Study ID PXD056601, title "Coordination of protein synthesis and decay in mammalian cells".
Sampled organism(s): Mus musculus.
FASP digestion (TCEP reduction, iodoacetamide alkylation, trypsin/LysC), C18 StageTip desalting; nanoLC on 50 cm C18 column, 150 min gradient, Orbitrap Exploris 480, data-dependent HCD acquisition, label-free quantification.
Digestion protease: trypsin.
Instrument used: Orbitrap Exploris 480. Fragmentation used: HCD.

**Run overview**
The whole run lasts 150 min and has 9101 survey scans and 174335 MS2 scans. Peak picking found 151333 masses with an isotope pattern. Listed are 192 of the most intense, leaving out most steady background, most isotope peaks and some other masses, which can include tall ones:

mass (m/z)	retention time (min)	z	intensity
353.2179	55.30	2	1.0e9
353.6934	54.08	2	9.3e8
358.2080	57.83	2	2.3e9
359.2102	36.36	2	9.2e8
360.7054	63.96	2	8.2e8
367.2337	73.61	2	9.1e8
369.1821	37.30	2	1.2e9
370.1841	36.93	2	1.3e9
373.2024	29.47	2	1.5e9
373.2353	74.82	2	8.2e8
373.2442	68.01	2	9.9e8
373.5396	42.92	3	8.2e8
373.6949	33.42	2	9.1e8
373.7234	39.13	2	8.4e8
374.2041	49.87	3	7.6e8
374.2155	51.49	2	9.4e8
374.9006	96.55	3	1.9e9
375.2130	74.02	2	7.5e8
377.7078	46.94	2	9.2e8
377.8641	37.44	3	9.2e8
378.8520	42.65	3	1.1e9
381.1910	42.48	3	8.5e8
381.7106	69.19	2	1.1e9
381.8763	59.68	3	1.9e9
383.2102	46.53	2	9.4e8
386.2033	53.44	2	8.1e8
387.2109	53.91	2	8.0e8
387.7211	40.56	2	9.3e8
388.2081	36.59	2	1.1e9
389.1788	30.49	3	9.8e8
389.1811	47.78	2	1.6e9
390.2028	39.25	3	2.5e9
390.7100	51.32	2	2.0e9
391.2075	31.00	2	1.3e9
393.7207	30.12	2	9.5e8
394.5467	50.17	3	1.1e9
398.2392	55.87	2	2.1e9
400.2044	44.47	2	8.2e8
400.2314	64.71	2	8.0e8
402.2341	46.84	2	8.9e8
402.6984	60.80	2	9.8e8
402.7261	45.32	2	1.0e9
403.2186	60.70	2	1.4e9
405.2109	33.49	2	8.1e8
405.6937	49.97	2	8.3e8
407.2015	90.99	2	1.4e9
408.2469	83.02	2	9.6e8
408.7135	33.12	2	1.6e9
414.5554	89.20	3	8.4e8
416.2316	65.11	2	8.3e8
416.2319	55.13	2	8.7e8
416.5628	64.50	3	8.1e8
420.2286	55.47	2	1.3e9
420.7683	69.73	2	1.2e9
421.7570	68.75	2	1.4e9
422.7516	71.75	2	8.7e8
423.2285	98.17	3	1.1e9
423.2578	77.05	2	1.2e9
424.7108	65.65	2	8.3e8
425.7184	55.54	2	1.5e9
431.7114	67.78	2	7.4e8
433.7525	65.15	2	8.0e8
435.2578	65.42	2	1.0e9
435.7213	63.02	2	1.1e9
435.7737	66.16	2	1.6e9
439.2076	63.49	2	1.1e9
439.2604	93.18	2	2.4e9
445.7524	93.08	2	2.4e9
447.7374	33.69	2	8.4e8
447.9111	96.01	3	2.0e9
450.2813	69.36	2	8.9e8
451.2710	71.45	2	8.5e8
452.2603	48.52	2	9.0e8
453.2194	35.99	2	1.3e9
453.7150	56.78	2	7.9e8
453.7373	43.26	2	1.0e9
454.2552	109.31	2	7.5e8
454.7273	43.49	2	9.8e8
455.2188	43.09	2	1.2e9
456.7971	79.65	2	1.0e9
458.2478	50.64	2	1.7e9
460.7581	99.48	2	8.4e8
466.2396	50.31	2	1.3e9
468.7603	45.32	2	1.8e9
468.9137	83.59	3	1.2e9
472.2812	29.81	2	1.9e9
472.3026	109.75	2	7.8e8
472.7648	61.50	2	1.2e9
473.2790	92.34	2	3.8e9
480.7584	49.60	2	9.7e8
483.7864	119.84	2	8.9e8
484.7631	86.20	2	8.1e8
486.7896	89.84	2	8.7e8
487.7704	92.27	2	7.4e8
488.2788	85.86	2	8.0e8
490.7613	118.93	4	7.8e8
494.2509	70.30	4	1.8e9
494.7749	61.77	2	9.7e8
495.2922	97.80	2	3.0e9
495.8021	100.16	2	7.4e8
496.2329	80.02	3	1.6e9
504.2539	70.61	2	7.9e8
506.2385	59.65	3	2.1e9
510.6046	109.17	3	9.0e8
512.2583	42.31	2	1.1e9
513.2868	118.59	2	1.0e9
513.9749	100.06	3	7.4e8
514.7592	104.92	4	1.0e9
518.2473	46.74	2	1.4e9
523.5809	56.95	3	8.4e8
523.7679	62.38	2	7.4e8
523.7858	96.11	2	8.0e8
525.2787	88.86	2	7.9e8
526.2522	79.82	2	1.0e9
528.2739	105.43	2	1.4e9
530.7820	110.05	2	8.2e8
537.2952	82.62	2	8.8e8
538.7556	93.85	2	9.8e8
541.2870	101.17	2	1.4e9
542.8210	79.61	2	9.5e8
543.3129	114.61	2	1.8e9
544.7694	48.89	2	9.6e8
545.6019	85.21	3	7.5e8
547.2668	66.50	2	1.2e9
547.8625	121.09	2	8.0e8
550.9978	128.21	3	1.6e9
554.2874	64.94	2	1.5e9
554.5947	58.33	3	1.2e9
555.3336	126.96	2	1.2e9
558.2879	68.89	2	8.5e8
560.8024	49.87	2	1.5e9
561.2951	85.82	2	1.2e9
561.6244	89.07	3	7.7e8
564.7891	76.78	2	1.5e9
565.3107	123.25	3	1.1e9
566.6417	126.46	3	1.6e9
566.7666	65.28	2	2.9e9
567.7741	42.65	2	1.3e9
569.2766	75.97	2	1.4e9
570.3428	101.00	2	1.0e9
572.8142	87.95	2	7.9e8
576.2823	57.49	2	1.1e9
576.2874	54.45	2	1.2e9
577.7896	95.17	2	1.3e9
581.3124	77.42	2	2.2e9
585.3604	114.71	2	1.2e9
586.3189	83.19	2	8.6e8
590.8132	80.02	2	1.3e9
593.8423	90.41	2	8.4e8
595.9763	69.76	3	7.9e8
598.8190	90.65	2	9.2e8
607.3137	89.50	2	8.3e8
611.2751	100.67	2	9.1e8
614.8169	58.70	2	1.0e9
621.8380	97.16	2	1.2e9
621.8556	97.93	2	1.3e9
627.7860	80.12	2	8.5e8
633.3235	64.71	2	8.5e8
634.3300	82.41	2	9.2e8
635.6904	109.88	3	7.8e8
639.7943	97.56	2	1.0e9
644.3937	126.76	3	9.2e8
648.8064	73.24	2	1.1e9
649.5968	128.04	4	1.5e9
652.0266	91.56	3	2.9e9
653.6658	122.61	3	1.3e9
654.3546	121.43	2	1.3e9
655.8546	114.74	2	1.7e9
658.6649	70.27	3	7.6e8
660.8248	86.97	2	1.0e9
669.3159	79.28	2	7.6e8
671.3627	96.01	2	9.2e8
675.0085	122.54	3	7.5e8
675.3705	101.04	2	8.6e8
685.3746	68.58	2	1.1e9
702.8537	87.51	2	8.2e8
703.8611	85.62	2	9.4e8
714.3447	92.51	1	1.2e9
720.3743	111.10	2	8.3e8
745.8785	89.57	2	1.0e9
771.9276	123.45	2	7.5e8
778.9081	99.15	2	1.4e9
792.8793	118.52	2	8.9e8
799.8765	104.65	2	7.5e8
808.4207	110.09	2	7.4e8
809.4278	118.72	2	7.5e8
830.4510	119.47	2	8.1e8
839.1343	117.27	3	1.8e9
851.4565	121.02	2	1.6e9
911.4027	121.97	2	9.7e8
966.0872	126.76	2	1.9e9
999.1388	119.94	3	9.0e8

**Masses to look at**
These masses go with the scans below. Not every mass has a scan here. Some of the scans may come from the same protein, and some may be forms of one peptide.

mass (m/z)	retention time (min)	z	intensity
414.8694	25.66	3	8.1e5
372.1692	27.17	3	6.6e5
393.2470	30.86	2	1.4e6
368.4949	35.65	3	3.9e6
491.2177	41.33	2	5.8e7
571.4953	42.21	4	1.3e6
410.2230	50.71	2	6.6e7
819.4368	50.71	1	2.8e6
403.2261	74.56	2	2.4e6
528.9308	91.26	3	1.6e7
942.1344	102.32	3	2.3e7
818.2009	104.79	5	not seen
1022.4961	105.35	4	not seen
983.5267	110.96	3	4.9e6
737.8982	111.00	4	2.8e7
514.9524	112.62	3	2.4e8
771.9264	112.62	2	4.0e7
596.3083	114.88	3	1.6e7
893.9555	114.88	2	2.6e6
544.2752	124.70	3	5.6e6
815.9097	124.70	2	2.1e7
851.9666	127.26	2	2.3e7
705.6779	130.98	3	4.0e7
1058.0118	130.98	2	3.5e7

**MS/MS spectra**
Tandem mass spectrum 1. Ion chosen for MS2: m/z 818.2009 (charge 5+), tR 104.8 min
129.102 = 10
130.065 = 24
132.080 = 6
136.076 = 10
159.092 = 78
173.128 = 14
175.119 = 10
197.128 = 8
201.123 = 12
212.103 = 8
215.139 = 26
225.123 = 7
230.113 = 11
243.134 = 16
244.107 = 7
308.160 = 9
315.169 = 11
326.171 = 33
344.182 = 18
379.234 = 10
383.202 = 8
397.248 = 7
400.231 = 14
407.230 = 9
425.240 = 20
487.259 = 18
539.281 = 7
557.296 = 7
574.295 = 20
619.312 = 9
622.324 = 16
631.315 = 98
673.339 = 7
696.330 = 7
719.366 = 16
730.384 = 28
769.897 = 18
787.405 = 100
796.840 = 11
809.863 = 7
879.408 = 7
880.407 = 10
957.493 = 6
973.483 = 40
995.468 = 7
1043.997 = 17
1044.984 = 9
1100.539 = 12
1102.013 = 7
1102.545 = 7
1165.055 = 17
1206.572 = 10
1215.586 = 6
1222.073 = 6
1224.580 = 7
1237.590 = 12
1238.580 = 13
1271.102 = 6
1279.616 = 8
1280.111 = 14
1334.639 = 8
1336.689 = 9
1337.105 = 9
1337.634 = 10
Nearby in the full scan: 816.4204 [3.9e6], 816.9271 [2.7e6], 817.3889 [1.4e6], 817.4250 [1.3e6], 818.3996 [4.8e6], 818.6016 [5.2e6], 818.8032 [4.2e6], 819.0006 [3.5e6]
Explained peaks: imm W (159.092) | int(TV-CO) (173.128) | y1 (175.119) | int(TV) (201.123) | int(NP) (212.103) | a2 (215.139) | b2-H2O (225.123) | int(TQ) (230.113) | b2 (243.134) | int(WG) (244.107) | int(TVN) (315.169) | b3-H2O (326.171) | b3 (344.182) | y3-NH3 (383.202) | y3 (400.231) | b4-H2O (425.240) | y4 (487.259) | b5-H2O (539.281) | b5 (557.296) | y5 (574.295) | y6 (631.315) | y7 (730.384) | y8 (787.405) | y9 (973.483) | y34+++ (1215.586)
Ranked matches:
1. ELTVNPAAAGDVHPIMHHPPSQIDDLETQWGVGSSPQR, probability 0.90

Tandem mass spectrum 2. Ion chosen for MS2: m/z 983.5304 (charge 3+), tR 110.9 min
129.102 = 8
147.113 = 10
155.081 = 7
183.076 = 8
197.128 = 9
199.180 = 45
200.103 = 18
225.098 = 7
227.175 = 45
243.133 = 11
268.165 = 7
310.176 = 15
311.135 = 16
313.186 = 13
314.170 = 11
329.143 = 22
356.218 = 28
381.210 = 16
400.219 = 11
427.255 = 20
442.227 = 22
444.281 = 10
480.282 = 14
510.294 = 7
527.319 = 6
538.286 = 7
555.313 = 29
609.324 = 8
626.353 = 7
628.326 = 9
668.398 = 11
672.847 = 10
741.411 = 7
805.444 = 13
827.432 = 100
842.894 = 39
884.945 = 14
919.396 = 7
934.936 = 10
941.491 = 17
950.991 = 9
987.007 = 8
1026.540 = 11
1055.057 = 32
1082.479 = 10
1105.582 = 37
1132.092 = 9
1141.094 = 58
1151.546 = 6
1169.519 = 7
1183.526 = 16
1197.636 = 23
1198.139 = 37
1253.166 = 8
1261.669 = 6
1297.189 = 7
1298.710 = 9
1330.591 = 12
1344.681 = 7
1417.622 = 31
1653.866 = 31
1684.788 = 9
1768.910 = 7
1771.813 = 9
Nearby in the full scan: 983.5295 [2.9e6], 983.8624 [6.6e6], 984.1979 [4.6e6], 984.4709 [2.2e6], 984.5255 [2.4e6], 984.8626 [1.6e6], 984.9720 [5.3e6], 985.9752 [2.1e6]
Explained peaks: y1-H2O (129.102) | y1 (147.113) | a2 (199.180) | int(AQ) (200.103) | int(SH) (225.098) | b2 (227.175) | int(LE) (243.133) | y2 (310.176) | int(EAQ-H2O) (311.135) | int(AQI) (313.186) | int(LEA) (314.170) | int(EAQ) (329.143) | b3 (356.218) | y3 (381.210) | b4 (427.255) | int(LEAQ) (442.227) | y4 (480.282) | a5 (527.319) | b5-NH3 (538.286) | b5 (555.313) | y5 (609.324) | b6 (668.398) | y7 (805.444) | y14++ (827.432) | y15++ (884.945) | y16++ (941.491) | y18++ (1026.540) | y19++ (1055.057) | y20++ (1105.582) | y21-H2O++ (1132.092) | y21++ (1141.094) | y22++ (1197.636) | y22++ 13C (1198.139) | y23++ (1261.669) | y24++ (1297.189) | y11 (1298.710) | y14 (1653.866)
Ranked matches:
1. LLEAQIATGGIIDPEESHRLPVEVAYK, probability 0.99
Probable co-eluting peptide: VPSPGISFTYC[+57.0215]ENPMIR/2 at m/z 984.47, with b2 (197.128) | y8 (1082.479) | y9 (1183.526) | y10 (1330.591) | y11 (1417.622) | y14 (1684.788) | y15 (1771.813)

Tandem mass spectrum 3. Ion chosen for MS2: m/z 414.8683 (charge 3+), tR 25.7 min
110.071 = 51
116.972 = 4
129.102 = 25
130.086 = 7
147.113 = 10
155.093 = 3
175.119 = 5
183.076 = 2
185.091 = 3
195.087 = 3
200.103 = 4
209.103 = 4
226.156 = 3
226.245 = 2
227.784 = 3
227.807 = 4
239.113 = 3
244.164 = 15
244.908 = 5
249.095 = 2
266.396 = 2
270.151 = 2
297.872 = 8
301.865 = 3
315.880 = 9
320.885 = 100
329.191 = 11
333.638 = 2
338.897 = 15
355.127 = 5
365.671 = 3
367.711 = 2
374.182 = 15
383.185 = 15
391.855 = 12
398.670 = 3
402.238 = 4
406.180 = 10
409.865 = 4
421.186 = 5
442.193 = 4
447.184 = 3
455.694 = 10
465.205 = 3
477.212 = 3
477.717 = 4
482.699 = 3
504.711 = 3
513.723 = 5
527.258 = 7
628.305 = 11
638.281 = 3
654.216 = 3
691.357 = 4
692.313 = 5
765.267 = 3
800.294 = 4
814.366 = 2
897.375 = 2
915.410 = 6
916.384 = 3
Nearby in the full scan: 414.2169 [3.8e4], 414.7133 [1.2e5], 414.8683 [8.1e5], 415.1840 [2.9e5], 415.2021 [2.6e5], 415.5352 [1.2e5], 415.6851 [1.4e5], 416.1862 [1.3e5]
Explained peaks: imm H (110.071) | y1-H2O (129.102) | y1-NH3 (130.086) | y1 (147.113) | y2-H2O (226.156) | y2 (244.164) | y5++ (270.151) | y7-H2O++ (398.670) | y4 (402.238) | b7++ (421.186) | b8-H2O++ (455.694) | y9-NH3++ (513.723) | y7 (814.366) | y8-H2O (897.375) | y8 (915.410)
Ranked matches:
1. KAQTC[+57.0215]DHSAPK, probability 0.99

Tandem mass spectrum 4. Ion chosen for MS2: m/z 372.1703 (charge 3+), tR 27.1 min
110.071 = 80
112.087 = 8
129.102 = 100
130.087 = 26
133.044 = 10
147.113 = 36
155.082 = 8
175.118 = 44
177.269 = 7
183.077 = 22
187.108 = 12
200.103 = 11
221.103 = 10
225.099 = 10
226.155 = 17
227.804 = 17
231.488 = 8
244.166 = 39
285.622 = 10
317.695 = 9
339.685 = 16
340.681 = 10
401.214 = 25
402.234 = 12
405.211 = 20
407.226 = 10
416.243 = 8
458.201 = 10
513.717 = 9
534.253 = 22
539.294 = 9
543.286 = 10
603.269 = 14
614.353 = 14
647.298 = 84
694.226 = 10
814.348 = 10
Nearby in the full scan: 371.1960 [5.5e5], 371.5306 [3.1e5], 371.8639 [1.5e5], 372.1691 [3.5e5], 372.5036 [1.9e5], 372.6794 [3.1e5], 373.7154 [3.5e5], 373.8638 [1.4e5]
Compared with scan 3, this peptide measures about 128.09 Da lighter. Recurring here: that scan's y1, y2, y4 and y7.
Explained peaks: imm H (110.071) | y1-H2O (129.102) | y1-NH3 (130.087) | imm C(cam) (133.044) | y1 (147.113) | b2-NH3 (183.077) | b2 (200.103) | y2-H2O (226.155) | y2 (244.166) | y4 (402.234) | y8++ (458.201) | y9-NH3++ (513.717) | y5 (539.294) | y7 (814.348)
Ranked matches:
1. AQTC[+57.0215]DHSAPK, probability 0.99

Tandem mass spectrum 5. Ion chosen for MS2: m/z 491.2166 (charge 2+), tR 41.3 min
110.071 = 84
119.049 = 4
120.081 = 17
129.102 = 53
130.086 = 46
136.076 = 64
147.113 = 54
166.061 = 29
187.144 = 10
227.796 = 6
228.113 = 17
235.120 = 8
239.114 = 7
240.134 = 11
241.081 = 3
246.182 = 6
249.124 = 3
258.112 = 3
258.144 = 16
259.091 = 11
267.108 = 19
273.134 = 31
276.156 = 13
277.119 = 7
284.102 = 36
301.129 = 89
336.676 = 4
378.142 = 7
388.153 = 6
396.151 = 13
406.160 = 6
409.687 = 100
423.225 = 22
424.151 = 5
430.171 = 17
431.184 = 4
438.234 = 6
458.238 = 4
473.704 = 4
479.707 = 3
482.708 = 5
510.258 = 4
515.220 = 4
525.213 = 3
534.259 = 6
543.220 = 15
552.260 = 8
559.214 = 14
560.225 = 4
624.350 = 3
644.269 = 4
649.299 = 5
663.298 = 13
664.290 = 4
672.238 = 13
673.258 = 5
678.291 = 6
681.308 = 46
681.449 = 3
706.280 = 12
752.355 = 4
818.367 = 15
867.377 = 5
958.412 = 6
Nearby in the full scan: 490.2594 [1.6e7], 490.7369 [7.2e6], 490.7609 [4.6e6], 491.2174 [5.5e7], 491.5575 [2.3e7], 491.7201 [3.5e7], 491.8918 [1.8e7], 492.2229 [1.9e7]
Explained peaks: imm H (110.071) | imm F (120.081) | y1-H2O (129.102) | y1-NH3 (130.086) | imm Y (136.076) | y1 (147.113) | int(HE-CO) (239.114) | int(EE-H2O) (241.081) | int(EF-CO) (249.124) | y2-H2O (258.144) | int(EE) (259.091) | int(HE) (267.108) | a2 (273.134) | y2 (276.156) | int(EF) (277.119) | b2 (301.129) | int(HEE-H2O) (378.142) | int(EEF-H2O) (388.153) | int(HEE) (396.151) | int(EEF) (406.160) | y6++ (409.687) | y3 (423.225) | b3 (430.171) | p-NH3++ (482.708) | y4-H2O (534.259) | int(HEEF) (543.220) | y4 (552.260) | b4 (559.214) | y5-H2O (663.298) | a5 (678.291) | y5 (681.308) | b5 (706.280) | y6 (818.367)
Ranked matches:
1. YHEEFEK, probability 0.99

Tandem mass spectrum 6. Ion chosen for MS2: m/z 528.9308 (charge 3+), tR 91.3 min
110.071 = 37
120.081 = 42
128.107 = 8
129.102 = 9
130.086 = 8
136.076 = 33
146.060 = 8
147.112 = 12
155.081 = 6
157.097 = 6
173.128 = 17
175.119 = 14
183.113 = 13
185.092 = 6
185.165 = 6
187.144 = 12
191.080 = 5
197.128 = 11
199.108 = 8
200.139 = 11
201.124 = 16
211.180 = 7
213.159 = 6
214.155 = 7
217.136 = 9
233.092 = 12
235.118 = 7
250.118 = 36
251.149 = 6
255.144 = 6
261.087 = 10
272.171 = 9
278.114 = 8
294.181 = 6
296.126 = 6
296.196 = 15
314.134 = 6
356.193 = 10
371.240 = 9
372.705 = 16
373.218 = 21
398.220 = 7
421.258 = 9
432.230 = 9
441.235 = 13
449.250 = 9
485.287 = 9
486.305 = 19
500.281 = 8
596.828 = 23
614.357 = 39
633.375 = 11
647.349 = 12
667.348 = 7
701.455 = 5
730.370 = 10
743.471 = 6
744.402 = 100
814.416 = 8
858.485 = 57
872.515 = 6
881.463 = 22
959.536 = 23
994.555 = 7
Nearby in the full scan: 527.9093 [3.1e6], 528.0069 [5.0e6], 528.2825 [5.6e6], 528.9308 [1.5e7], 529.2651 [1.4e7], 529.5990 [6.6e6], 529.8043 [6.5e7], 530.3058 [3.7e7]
Explained peaks: imm H (110.071) | imm F (120.081) | imm Y (136.076) | y1 (175.119) | int(VP) (197.128) | int(PT) (199.108) | int(HP) (235.118) | a2 (250.118) | int(LH) (251.149) | y2-NH3 (255.144) | b2-NH3 (261.087) | y2 (272.171) | b2 (278.114) | int(DPT-H2O) (296.126) | int(DPT) (314.134) | y3 (371.240) | y6++ (372.705) | y10+++ (398.220) | y7-H2O++ (432.230) | y7++ (441.235) | int(PTLH) (449.250) | y4 (500.281) | y10++ (596.828) | y5 (647.349) | y6 (744.402) | y7 (881.463) | y8 (994.555)
Ranked matches:
1. NYDPTLHPFEVPR, probability 0.99

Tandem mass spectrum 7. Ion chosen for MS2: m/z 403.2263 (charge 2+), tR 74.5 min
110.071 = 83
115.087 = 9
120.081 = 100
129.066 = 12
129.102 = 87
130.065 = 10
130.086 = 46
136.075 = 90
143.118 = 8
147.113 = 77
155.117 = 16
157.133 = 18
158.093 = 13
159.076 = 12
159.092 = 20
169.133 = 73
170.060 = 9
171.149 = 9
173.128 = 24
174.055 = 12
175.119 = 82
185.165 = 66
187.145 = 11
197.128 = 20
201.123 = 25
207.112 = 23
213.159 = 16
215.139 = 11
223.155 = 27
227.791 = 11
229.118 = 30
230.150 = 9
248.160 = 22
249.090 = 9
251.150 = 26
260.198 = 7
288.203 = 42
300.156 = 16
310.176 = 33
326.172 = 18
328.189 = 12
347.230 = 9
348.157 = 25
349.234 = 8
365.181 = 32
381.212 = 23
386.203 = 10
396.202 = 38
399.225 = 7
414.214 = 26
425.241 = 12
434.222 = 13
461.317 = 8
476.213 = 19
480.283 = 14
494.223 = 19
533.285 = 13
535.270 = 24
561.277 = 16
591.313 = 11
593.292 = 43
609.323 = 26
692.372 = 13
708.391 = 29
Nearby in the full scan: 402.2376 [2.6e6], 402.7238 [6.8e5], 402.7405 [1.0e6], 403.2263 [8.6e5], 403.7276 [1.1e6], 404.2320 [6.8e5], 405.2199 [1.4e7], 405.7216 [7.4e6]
Against scan 2, this peptide measures about 2143.13 Da lighter. Shared peaks include that scan's y1, y2, y3, y4 and y5.
Explained peaks: y1-H2O (129.102) | y1-NH3 (130.086) | imm Y (136.075) | y1 (147.113) | a2 (169.133) | b2 (197.128) | int(EVA) (300.156) | y2 (310.176) | b3 (326.172) | int(VEV) (328.189) | y3 (381.212) | int(VEVA) (399.225) | b4 (425.241) | y4 (480.283) | y5-H2O (591.313) | y5 (609.323) | y6 (708.391)
Ranked matches:
1. PVEVAYK, probability 0.99

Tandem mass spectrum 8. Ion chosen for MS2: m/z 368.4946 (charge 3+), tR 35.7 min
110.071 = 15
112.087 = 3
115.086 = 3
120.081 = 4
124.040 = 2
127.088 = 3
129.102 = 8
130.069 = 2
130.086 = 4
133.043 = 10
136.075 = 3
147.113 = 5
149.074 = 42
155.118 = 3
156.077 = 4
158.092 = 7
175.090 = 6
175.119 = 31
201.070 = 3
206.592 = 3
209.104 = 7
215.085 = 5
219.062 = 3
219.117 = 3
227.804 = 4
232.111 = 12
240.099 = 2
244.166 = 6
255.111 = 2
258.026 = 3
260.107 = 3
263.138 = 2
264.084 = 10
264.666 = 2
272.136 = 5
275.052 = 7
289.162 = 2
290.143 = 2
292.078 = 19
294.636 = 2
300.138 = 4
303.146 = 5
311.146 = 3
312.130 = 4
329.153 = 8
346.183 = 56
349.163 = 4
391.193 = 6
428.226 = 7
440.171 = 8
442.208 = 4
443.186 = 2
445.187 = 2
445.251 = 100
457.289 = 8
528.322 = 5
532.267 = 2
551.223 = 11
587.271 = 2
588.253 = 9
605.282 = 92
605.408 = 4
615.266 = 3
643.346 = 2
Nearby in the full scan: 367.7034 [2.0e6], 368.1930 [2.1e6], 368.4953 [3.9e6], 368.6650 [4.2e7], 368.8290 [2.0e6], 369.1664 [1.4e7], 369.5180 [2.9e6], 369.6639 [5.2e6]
Explained peaks: imm H (110.071) | imm R-NH3 (112.087) | imm C(cam) (133.043) | y1-NH3 (158.092) | y1 (175.119) | b2 (209.104) | y2-H2O (272.136) | y2 (290.143) | y3 (391.193) | b4 (440.171) | y4 (551.223)
Ranked matches:
1. AHC[+57.0215]AIC[+57.0215]TDR, probability 0.99

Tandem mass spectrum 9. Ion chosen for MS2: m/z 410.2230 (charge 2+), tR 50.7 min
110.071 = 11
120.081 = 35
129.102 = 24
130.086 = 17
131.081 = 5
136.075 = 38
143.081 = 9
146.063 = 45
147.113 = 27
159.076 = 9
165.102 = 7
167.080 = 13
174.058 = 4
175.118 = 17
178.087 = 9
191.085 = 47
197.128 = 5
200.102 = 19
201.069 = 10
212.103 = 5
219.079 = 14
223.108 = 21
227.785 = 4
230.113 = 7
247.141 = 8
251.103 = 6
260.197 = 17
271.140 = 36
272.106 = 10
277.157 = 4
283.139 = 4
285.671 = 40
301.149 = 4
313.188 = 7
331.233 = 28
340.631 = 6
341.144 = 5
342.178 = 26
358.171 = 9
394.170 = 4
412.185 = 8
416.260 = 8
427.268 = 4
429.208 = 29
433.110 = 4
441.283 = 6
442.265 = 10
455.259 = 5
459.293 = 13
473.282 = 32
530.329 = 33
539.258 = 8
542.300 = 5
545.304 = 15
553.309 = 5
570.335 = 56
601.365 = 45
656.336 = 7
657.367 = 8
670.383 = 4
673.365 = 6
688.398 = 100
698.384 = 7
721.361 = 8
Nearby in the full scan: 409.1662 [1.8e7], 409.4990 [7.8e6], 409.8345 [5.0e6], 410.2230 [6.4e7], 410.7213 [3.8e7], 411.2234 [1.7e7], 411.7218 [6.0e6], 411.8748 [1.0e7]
Explained peaks: y1-H2O (129.102) | y1-NH3 (130.086) | y1 (147.113) | a2 (191.085) | b2-H2O (201.069) | int(SAA-H2O) (212.103) | b2 (219.079) | int(SAA) (230.113) | y2 (260.197) | int(AAQ) (271.140) | b3-H2O (272.106) | int(QAL) (313.188) | y3 (331.233) | int(AAQA) (342.178) | int(SAAQ) (358.171) | y4-H2O (441.283) | y4-NH3 (442.265) | y4 (459.293) | y5 (530.329) | y6 (601.365) | y7-H2O (670.383) | y7 (688.398)
Ranked matches:
1. MSAAQALK, probability 0.99

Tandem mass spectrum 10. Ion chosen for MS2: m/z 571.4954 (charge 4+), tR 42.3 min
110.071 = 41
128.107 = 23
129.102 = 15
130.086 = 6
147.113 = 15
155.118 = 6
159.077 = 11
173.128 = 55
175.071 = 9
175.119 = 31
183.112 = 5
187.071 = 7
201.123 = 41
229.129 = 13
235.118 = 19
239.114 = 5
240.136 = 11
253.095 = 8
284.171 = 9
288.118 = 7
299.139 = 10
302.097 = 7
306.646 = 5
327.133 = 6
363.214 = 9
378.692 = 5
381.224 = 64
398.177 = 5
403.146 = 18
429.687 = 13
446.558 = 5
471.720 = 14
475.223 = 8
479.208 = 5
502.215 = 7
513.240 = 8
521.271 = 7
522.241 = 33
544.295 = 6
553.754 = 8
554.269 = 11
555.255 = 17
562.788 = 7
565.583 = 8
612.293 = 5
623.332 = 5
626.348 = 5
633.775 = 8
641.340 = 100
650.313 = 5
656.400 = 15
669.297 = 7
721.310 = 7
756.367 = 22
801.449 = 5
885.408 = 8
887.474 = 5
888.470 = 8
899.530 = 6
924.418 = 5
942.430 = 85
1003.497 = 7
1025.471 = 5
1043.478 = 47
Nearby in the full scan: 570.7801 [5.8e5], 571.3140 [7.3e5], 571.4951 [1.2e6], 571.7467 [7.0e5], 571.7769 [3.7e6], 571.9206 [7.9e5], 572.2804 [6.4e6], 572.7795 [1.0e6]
Explained peaks: imm H (110.071) | a2 (175.071) | y1 (175.119) | y15+++ (513.240) | y11++ (553.754) | y5 (626.348) | y12++ (633.775) | y13++ (669.297)
Ranked matches:
1. DSSTMSHTVAC[+57.0215]GGGGDHSHQVR, probability 0.90
Probable co-eluting peptide: VTGEDPYPHK/2 at m/z 571.78, with y1 (147.113) | b2 (201.123) | y2 (284.171) | y3 (381.224) | b5 (502.215) | y4 (544.295) | y5 (641.340) | y6 (756.367) | y8 (942.430) | y9 (1043.478)

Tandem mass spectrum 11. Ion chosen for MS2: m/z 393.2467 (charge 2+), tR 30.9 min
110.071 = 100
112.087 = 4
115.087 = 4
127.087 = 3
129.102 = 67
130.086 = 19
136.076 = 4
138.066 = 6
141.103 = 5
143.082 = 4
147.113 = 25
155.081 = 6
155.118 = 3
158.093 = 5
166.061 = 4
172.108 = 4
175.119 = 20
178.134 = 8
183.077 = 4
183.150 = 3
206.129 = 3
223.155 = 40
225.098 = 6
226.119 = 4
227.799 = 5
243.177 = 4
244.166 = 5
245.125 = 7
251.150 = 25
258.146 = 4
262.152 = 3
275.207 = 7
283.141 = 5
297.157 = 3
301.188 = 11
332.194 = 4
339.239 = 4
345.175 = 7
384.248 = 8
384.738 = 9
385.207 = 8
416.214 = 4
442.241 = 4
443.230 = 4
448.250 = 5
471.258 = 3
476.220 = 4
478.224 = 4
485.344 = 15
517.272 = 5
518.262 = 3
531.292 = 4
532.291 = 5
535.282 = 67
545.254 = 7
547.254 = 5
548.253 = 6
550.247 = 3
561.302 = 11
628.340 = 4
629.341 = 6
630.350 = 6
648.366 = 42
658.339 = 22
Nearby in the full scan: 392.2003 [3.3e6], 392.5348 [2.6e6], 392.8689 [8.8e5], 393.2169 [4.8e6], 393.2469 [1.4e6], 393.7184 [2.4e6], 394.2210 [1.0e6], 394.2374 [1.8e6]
Explained peaks: y1-H2O (129.102) | y1-NH3 (130.086) | y1 (147.113) | a2 (172.108) | b2-NH3 (183.077) | y4++ (243.177) | y2 (275.207) | b3-H2O (283.141) | p-H2O++ (384.248) | p-NH3++ (384.738) | y4 (485.344)
Ranked matches:
1. QATPLKK, probability 0.90
Probable co-eluting peptide: KSEMAPAQGQK/3 at m/z 392.20, with y3 (332.194) | b3 (345.175) | b4 (476.220) | y5 (531.292) | b5 (547.254) | y6 (628.340)

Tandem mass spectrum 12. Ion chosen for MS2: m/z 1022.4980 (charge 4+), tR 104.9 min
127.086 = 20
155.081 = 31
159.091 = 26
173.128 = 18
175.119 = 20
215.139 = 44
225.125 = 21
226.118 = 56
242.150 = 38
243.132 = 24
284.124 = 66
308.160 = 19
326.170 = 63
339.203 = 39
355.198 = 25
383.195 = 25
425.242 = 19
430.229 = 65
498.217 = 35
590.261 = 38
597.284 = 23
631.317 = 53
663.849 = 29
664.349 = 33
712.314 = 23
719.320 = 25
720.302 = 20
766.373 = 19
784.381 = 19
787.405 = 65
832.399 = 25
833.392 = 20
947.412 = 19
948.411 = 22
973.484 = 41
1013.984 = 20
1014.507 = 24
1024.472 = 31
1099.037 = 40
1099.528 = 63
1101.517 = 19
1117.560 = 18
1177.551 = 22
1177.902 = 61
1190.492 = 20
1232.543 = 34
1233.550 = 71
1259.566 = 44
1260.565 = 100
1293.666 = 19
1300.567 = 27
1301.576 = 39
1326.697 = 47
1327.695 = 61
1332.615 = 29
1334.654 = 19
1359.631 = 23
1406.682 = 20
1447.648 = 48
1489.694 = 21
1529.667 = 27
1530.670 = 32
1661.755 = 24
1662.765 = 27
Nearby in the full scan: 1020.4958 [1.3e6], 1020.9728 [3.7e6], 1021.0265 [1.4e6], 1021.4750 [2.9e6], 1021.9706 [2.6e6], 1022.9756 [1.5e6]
The same neutral mass as scan 1, in a different charge state and at about the same time. Shared peaks include scan 1's b2, y1, y6, y8 and y9.
Explained peaks: imm W (159.091) | y1 (175.119) | a2 (215.139) | b2-H2O (225.125) | b2 (243.132) | b3-H2O (326.170) | b4-H2O (425.242) | y6 (631.317) | y8 (787.405) | y9 (973.484) | y20++ (1099.037) | y33+++ (1177.551) | y25++ (1406.682)
Ranked matches:
1. ELTVNPAAAGDVHPIMHHPPSQIDDLETQWGVGSSPQR, probability 0.60
2. another sequence or form, probability 0.40
Probable co-eluting peptide: GPEVDVDVGDIDIEC[+57.0215]PEGK/2 at m/z 1021.97, with b2 (155.081) | b3 (284.124) | b4 (383.195) | y4 (430.229) | b5 (498.217) | y5 (590.261) | b6 (597.284) | b7 (712.314) | y8 (947.412) | y11 (1232.543)

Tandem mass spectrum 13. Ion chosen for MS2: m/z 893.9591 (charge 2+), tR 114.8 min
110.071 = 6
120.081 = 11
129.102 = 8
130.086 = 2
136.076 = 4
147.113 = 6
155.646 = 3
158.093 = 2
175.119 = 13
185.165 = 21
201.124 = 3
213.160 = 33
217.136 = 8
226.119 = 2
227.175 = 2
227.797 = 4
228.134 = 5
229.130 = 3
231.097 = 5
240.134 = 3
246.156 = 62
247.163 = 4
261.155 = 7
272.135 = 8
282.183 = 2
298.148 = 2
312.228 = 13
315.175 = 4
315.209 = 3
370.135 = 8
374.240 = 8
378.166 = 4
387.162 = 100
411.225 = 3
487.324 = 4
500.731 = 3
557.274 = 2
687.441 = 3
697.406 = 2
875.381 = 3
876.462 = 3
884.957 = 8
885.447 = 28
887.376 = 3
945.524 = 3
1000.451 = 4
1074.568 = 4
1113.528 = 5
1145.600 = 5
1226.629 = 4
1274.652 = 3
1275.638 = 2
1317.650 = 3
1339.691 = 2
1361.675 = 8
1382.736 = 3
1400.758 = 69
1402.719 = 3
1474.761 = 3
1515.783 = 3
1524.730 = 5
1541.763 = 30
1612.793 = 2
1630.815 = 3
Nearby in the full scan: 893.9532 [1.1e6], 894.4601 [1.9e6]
Explained peaks: y1-NH3 (158.093) | y1 (175.119) | int(LS) (201.124) | int(LL) (227.175) | y2-NH3 (229.130) | y2 (246.156) | b2 (272.135) | b3-NH3 (370.135) | b3 (387.162) | b9++ (500.731) | b10++ (557.274) | p-H2O++ (884.957) | p-NH3++ (885.447) | b8 (887.376) | b9 (1000.451) | b10 (1113.528) | b11 (1226.629) | b12 (1339.691) | y13-H2O (1382.736) | y13 (1400.758) | y14 (1515.783) | b14-NH3 (1524.730) | b14 (1541.763) | b15 (1612.793) | y15 (1630.815)
Ranked matches:
1. RDDPSGQMLLLLSDAR, probability 0.99

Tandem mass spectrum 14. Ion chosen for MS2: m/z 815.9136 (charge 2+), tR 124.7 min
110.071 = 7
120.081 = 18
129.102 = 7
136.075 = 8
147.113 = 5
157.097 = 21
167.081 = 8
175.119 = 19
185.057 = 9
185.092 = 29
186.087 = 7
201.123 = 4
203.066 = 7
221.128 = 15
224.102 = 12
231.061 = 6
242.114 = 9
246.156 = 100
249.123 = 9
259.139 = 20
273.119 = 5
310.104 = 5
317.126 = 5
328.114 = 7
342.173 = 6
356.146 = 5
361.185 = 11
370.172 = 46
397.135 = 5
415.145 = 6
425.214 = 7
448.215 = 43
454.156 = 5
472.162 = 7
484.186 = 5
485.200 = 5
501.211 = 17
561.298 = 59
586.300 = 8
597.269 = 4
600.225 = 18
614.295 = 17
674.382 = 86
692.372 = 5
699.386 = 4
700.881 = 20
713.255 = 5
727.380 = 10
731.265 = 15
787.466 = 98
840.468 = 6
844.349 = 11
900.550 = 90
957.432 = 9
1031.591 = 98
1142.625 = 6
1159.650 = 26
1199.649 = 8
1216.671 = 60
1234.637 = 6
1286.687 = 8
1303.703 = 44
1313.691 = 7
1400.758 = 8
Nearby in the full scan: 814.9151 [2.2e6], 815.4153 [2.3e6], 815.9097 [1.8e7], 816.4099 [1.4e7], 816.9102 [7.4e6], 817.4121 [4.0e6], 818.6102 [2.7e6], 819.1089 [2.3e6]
Compared with scan 13, this peptide measures about 156.09 Da lighter. Recurring here: scan 13's y1, y2 and y13. Moved by the same mass: scan 13's b9 to 844.349 (b8 here), b10 to 957.432 (b9 here).
Explained peaks: int(PS-CO) (157.097) | int(PS-H2O) (167.081) | y1 (175.119) | int(PS) (185.092) | int(GQ) (186.087) | int(LS) (201.123) | a2 (203.066) | int(PSG-H2O) (224.102) | b2 (231.061) | int(PSG) (242.114) | y2 (246.156) | int(SGQ) (273.119) | b3-H2O (310.104) | int(GQM) (317.126) | b3 (328.114) | y3 (361.185) | int(PSGQ) (370.172) | b4-H2O (397.135) | b4 (415.145) | y4 (448.215) | b5-H2O (454.156) | b5 (472.162) | int(PSGQM) (501.211) | y5 (561.298) | b6 (600.225) | int(PSGQML) (614.295) | y6 (674.382) | y13-NH3++ (692.372) | y13++ (700.881) | b7-H2O (713.255) | b7 (731.265) | y7 (787.466) | b8 (844.349) | y8 (900.550) | b9 (957.432) | y9 (1031.591) | y10-NH3 (1142.625) | y10 (1159.650) | y11-NH3 (1199.649) | y11 (1216.671) | y12-NH3 (1286.687) | y12 (1303.703) | y13 (1400.758)
Ranked matches:
1. DDPSGQMLLLLSDAR, probability 0.90

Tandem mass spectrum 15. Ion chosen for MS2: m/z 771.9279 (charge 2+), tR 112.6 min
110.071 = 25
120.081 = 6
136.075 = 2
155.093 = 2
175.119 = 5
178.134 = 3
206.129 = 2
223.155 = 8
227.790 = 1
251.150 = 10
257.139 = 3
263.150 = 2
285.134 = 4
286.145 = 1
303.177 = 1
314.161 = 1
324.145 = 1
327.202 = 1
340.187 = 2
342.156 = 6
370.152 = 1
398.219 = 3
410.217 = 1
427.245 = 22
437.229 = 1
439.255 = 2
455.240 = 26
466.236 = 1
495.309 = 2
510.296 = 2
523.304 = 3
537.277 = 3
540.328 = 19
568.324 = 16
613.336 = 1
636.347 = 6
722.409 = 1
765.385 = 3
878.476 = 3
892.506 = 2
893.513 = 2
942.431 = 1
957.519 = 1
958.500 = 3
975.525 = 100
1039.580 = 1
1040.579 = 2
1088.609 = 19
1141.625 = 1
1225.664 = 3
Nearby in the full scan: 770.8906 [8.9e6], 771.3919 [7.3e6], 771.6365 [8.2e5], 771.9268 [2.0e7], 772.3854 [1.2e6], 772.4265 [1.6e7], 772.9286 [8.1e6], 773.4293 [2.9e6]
Explained peaks: imm H (110.071) | imm F (120.081) | imm Y (136.075) | y1 (175.119) | int(HL-CO) (223.155) | int(HL) (251.150) | int(FH-CO) (257.139) | int(FH) (285.134) | y2 (303.177) | int(PLE) (340.187) | int(GFH) (342.156) | int(FHL) (398.219) | a4 (427.245) | b4-H2O (437.229) | int(PLEV) (439.255) | b4 (455.240) | y3 (466.236) | int(PLEVA) (510.296) | y4 (537.277) | a5 (540.328) | b5 (568.324) | y10++ (613.336) | y5 (636.347) | y6 (765.385) | y7 (878.476) | y8-H2O (957.519) | y8-NH3 (958.500) | y8 (975.525) | y9 (1088.609) | y10 (1225.664)
Ranked matches:
1. LGFHLPLEVAYQR, probability 0.99

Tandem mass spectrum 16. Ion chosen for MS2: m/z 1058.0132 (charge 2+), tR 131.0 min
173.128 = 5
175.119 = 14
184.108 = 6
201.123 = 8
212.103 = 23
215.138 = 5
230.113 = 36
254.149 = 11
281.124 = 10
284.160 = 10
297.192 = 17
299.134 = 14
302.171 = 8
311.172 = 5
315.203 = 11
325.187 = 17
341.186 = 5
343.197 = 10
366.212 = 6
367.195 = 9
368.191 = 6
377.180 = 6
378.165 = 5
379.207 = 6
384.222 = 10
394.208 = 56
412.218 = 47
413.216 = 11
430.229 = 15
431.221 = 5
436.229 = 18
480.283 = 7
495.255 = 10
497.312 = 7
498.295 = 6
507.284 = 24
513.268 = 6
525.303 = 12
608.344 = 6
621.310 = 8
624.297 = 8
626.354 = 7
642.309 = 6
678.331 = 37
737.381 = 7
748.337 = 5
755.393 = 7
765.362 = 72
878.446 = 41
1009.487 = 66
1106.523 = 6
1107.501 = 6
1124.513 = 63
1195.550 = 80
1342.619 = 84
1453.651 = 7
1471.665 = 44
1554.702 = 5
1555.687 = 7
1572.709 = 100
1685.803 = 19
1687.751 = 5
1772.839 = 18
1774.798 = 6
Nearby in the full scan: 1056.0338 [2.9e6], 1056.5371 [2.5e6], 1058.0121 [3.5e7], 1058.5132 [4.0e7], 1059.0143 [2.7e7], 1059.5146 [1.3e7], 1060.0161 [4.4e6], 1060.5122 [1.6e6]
Explained peaks: int(LS-CO) (173.128) | y1 (175.119) | int(LS) (201.123) | b3-H2O (212.103) | int(TL) (215.138) | b3 (230.113) | int(TLS-H2O) (284.160) | int(TLS) (302.171) | a4 (315.203) | b4-H2O (325.187) | b4 (343.197) | int(TEF) (378.165) | y3 (379.207) | b5-H2O (412.218) | b5 (430.229) | y4 (436.229) | b6-H2O (525.303) | y6 (621.310) | b7-H2O (626.354) | y7 (678.331) | y8-NH3 (748.337) | b8-H2O (755.393) | y8 (765.362) | y9 (878.446) | y10 (1009.487) | y11 (1124.513) | y12 (1195.550) | y13 (1342.619) | y14-H2O (1453.651) | y14 (1471.665) | y15-H2O (1554.702) | y15-NH3 (1555.687) | y15 (1572.709) | y16 (1685.803) | y17 (1772.839)
Ranked matches:
1. AGTLSITEFADMLSGNAGGFR, probability 0.99

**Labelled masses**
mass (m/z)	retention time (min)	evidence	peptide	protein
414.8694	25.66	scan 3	KAQTC[+57.0215]DHSAPK	Pxk
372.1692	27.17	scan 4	AQTC[+57.0215]DHSAPK	Pxk
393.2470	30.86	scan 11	QATPLKK	Dcaf13
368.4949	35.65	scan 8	AHC[+57.0215]AIC[+57.0215]TDR	Prkci
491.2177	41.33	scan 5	YHEEFEK	Lasp1
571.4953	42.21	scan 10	DSSTMSHTVAC[+57.0215]GGGGDHSHQVR	Prkci
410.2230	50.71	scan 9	MSAAQALK	Plec
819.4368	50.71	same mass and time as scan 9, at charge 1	MSAAQALK	Plec
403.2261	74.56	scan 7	PVEVAYK	Plec
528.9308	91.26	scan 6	NYDPTLHPFEVPR	Dcaf13
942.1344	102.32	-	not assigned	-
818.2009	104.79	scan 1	ELTVNPAAAGDVHPIMHHPPSQIDDLETQWGVGSSPQR	Kif2a
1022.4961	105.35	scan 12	ELTVNPAAAGDVHPIMHHPPSQIDDLETQWGVGSSPQR (uncertain)	Kif2a, if the peptide is right
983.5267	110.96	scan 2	LLEAQIATGGIIDPEESHRLPVEVAYK	Plec
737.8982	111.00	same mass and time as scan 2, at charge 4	LLEAQIATGGIIDPEESHRLPVEVAYK	Plec
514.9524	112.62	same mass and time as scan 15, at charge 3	LGFHLPLEVAYQR	Plec
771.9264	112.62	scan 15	LGFHLPLEVAYQR	Plec
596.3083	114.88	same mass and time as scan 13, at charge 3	RDDPSGQMLLLLSDAR	Plec
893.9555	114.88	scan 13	RDDPSGQMLLLLSDAR	Plec
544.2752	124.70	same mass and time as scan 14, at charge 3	DDPSGQMLLLLSDAR	Plec
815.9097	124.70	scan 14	DDPSGQMLLLLSDAR	Plec
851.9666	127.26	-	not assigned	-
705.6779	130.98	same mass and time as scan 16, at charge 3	AGTLSITEFADMLSGNAGGFR	Plec
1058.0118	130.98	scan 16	AGTLSITEFADMLSGNAGGFR	Plec

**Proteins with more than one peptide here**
- Scans 2, 7, 9, 13, 14, 15 and 16: 7 peptides of Plectin (Plec, Q9QXS1). These scans cover residues 3958-3970, 4010-4025, 4186-4212, 4368-4388 and 4512-4519 of its 4691 residues.
- Scans 3 and 4: 2 peptides of PX domain-containing protein kinase-like protein (Pxk, Q8BX57). These scans cover residues 570-580 of its 582 residues.
- Scans 6 and 11: 2 peptides of DDB1- and CUL4-associated factor 13 (Dcaf13, Q6PAC3). These scans cover residues 27-39 and 228-234 of its 445 residues.
- Scans 8 and 10: 2 peptides of Protein kinase C iota type (Prkci, Q62074). These scans cover residues 6-27 and 152-160 of its 595 residues.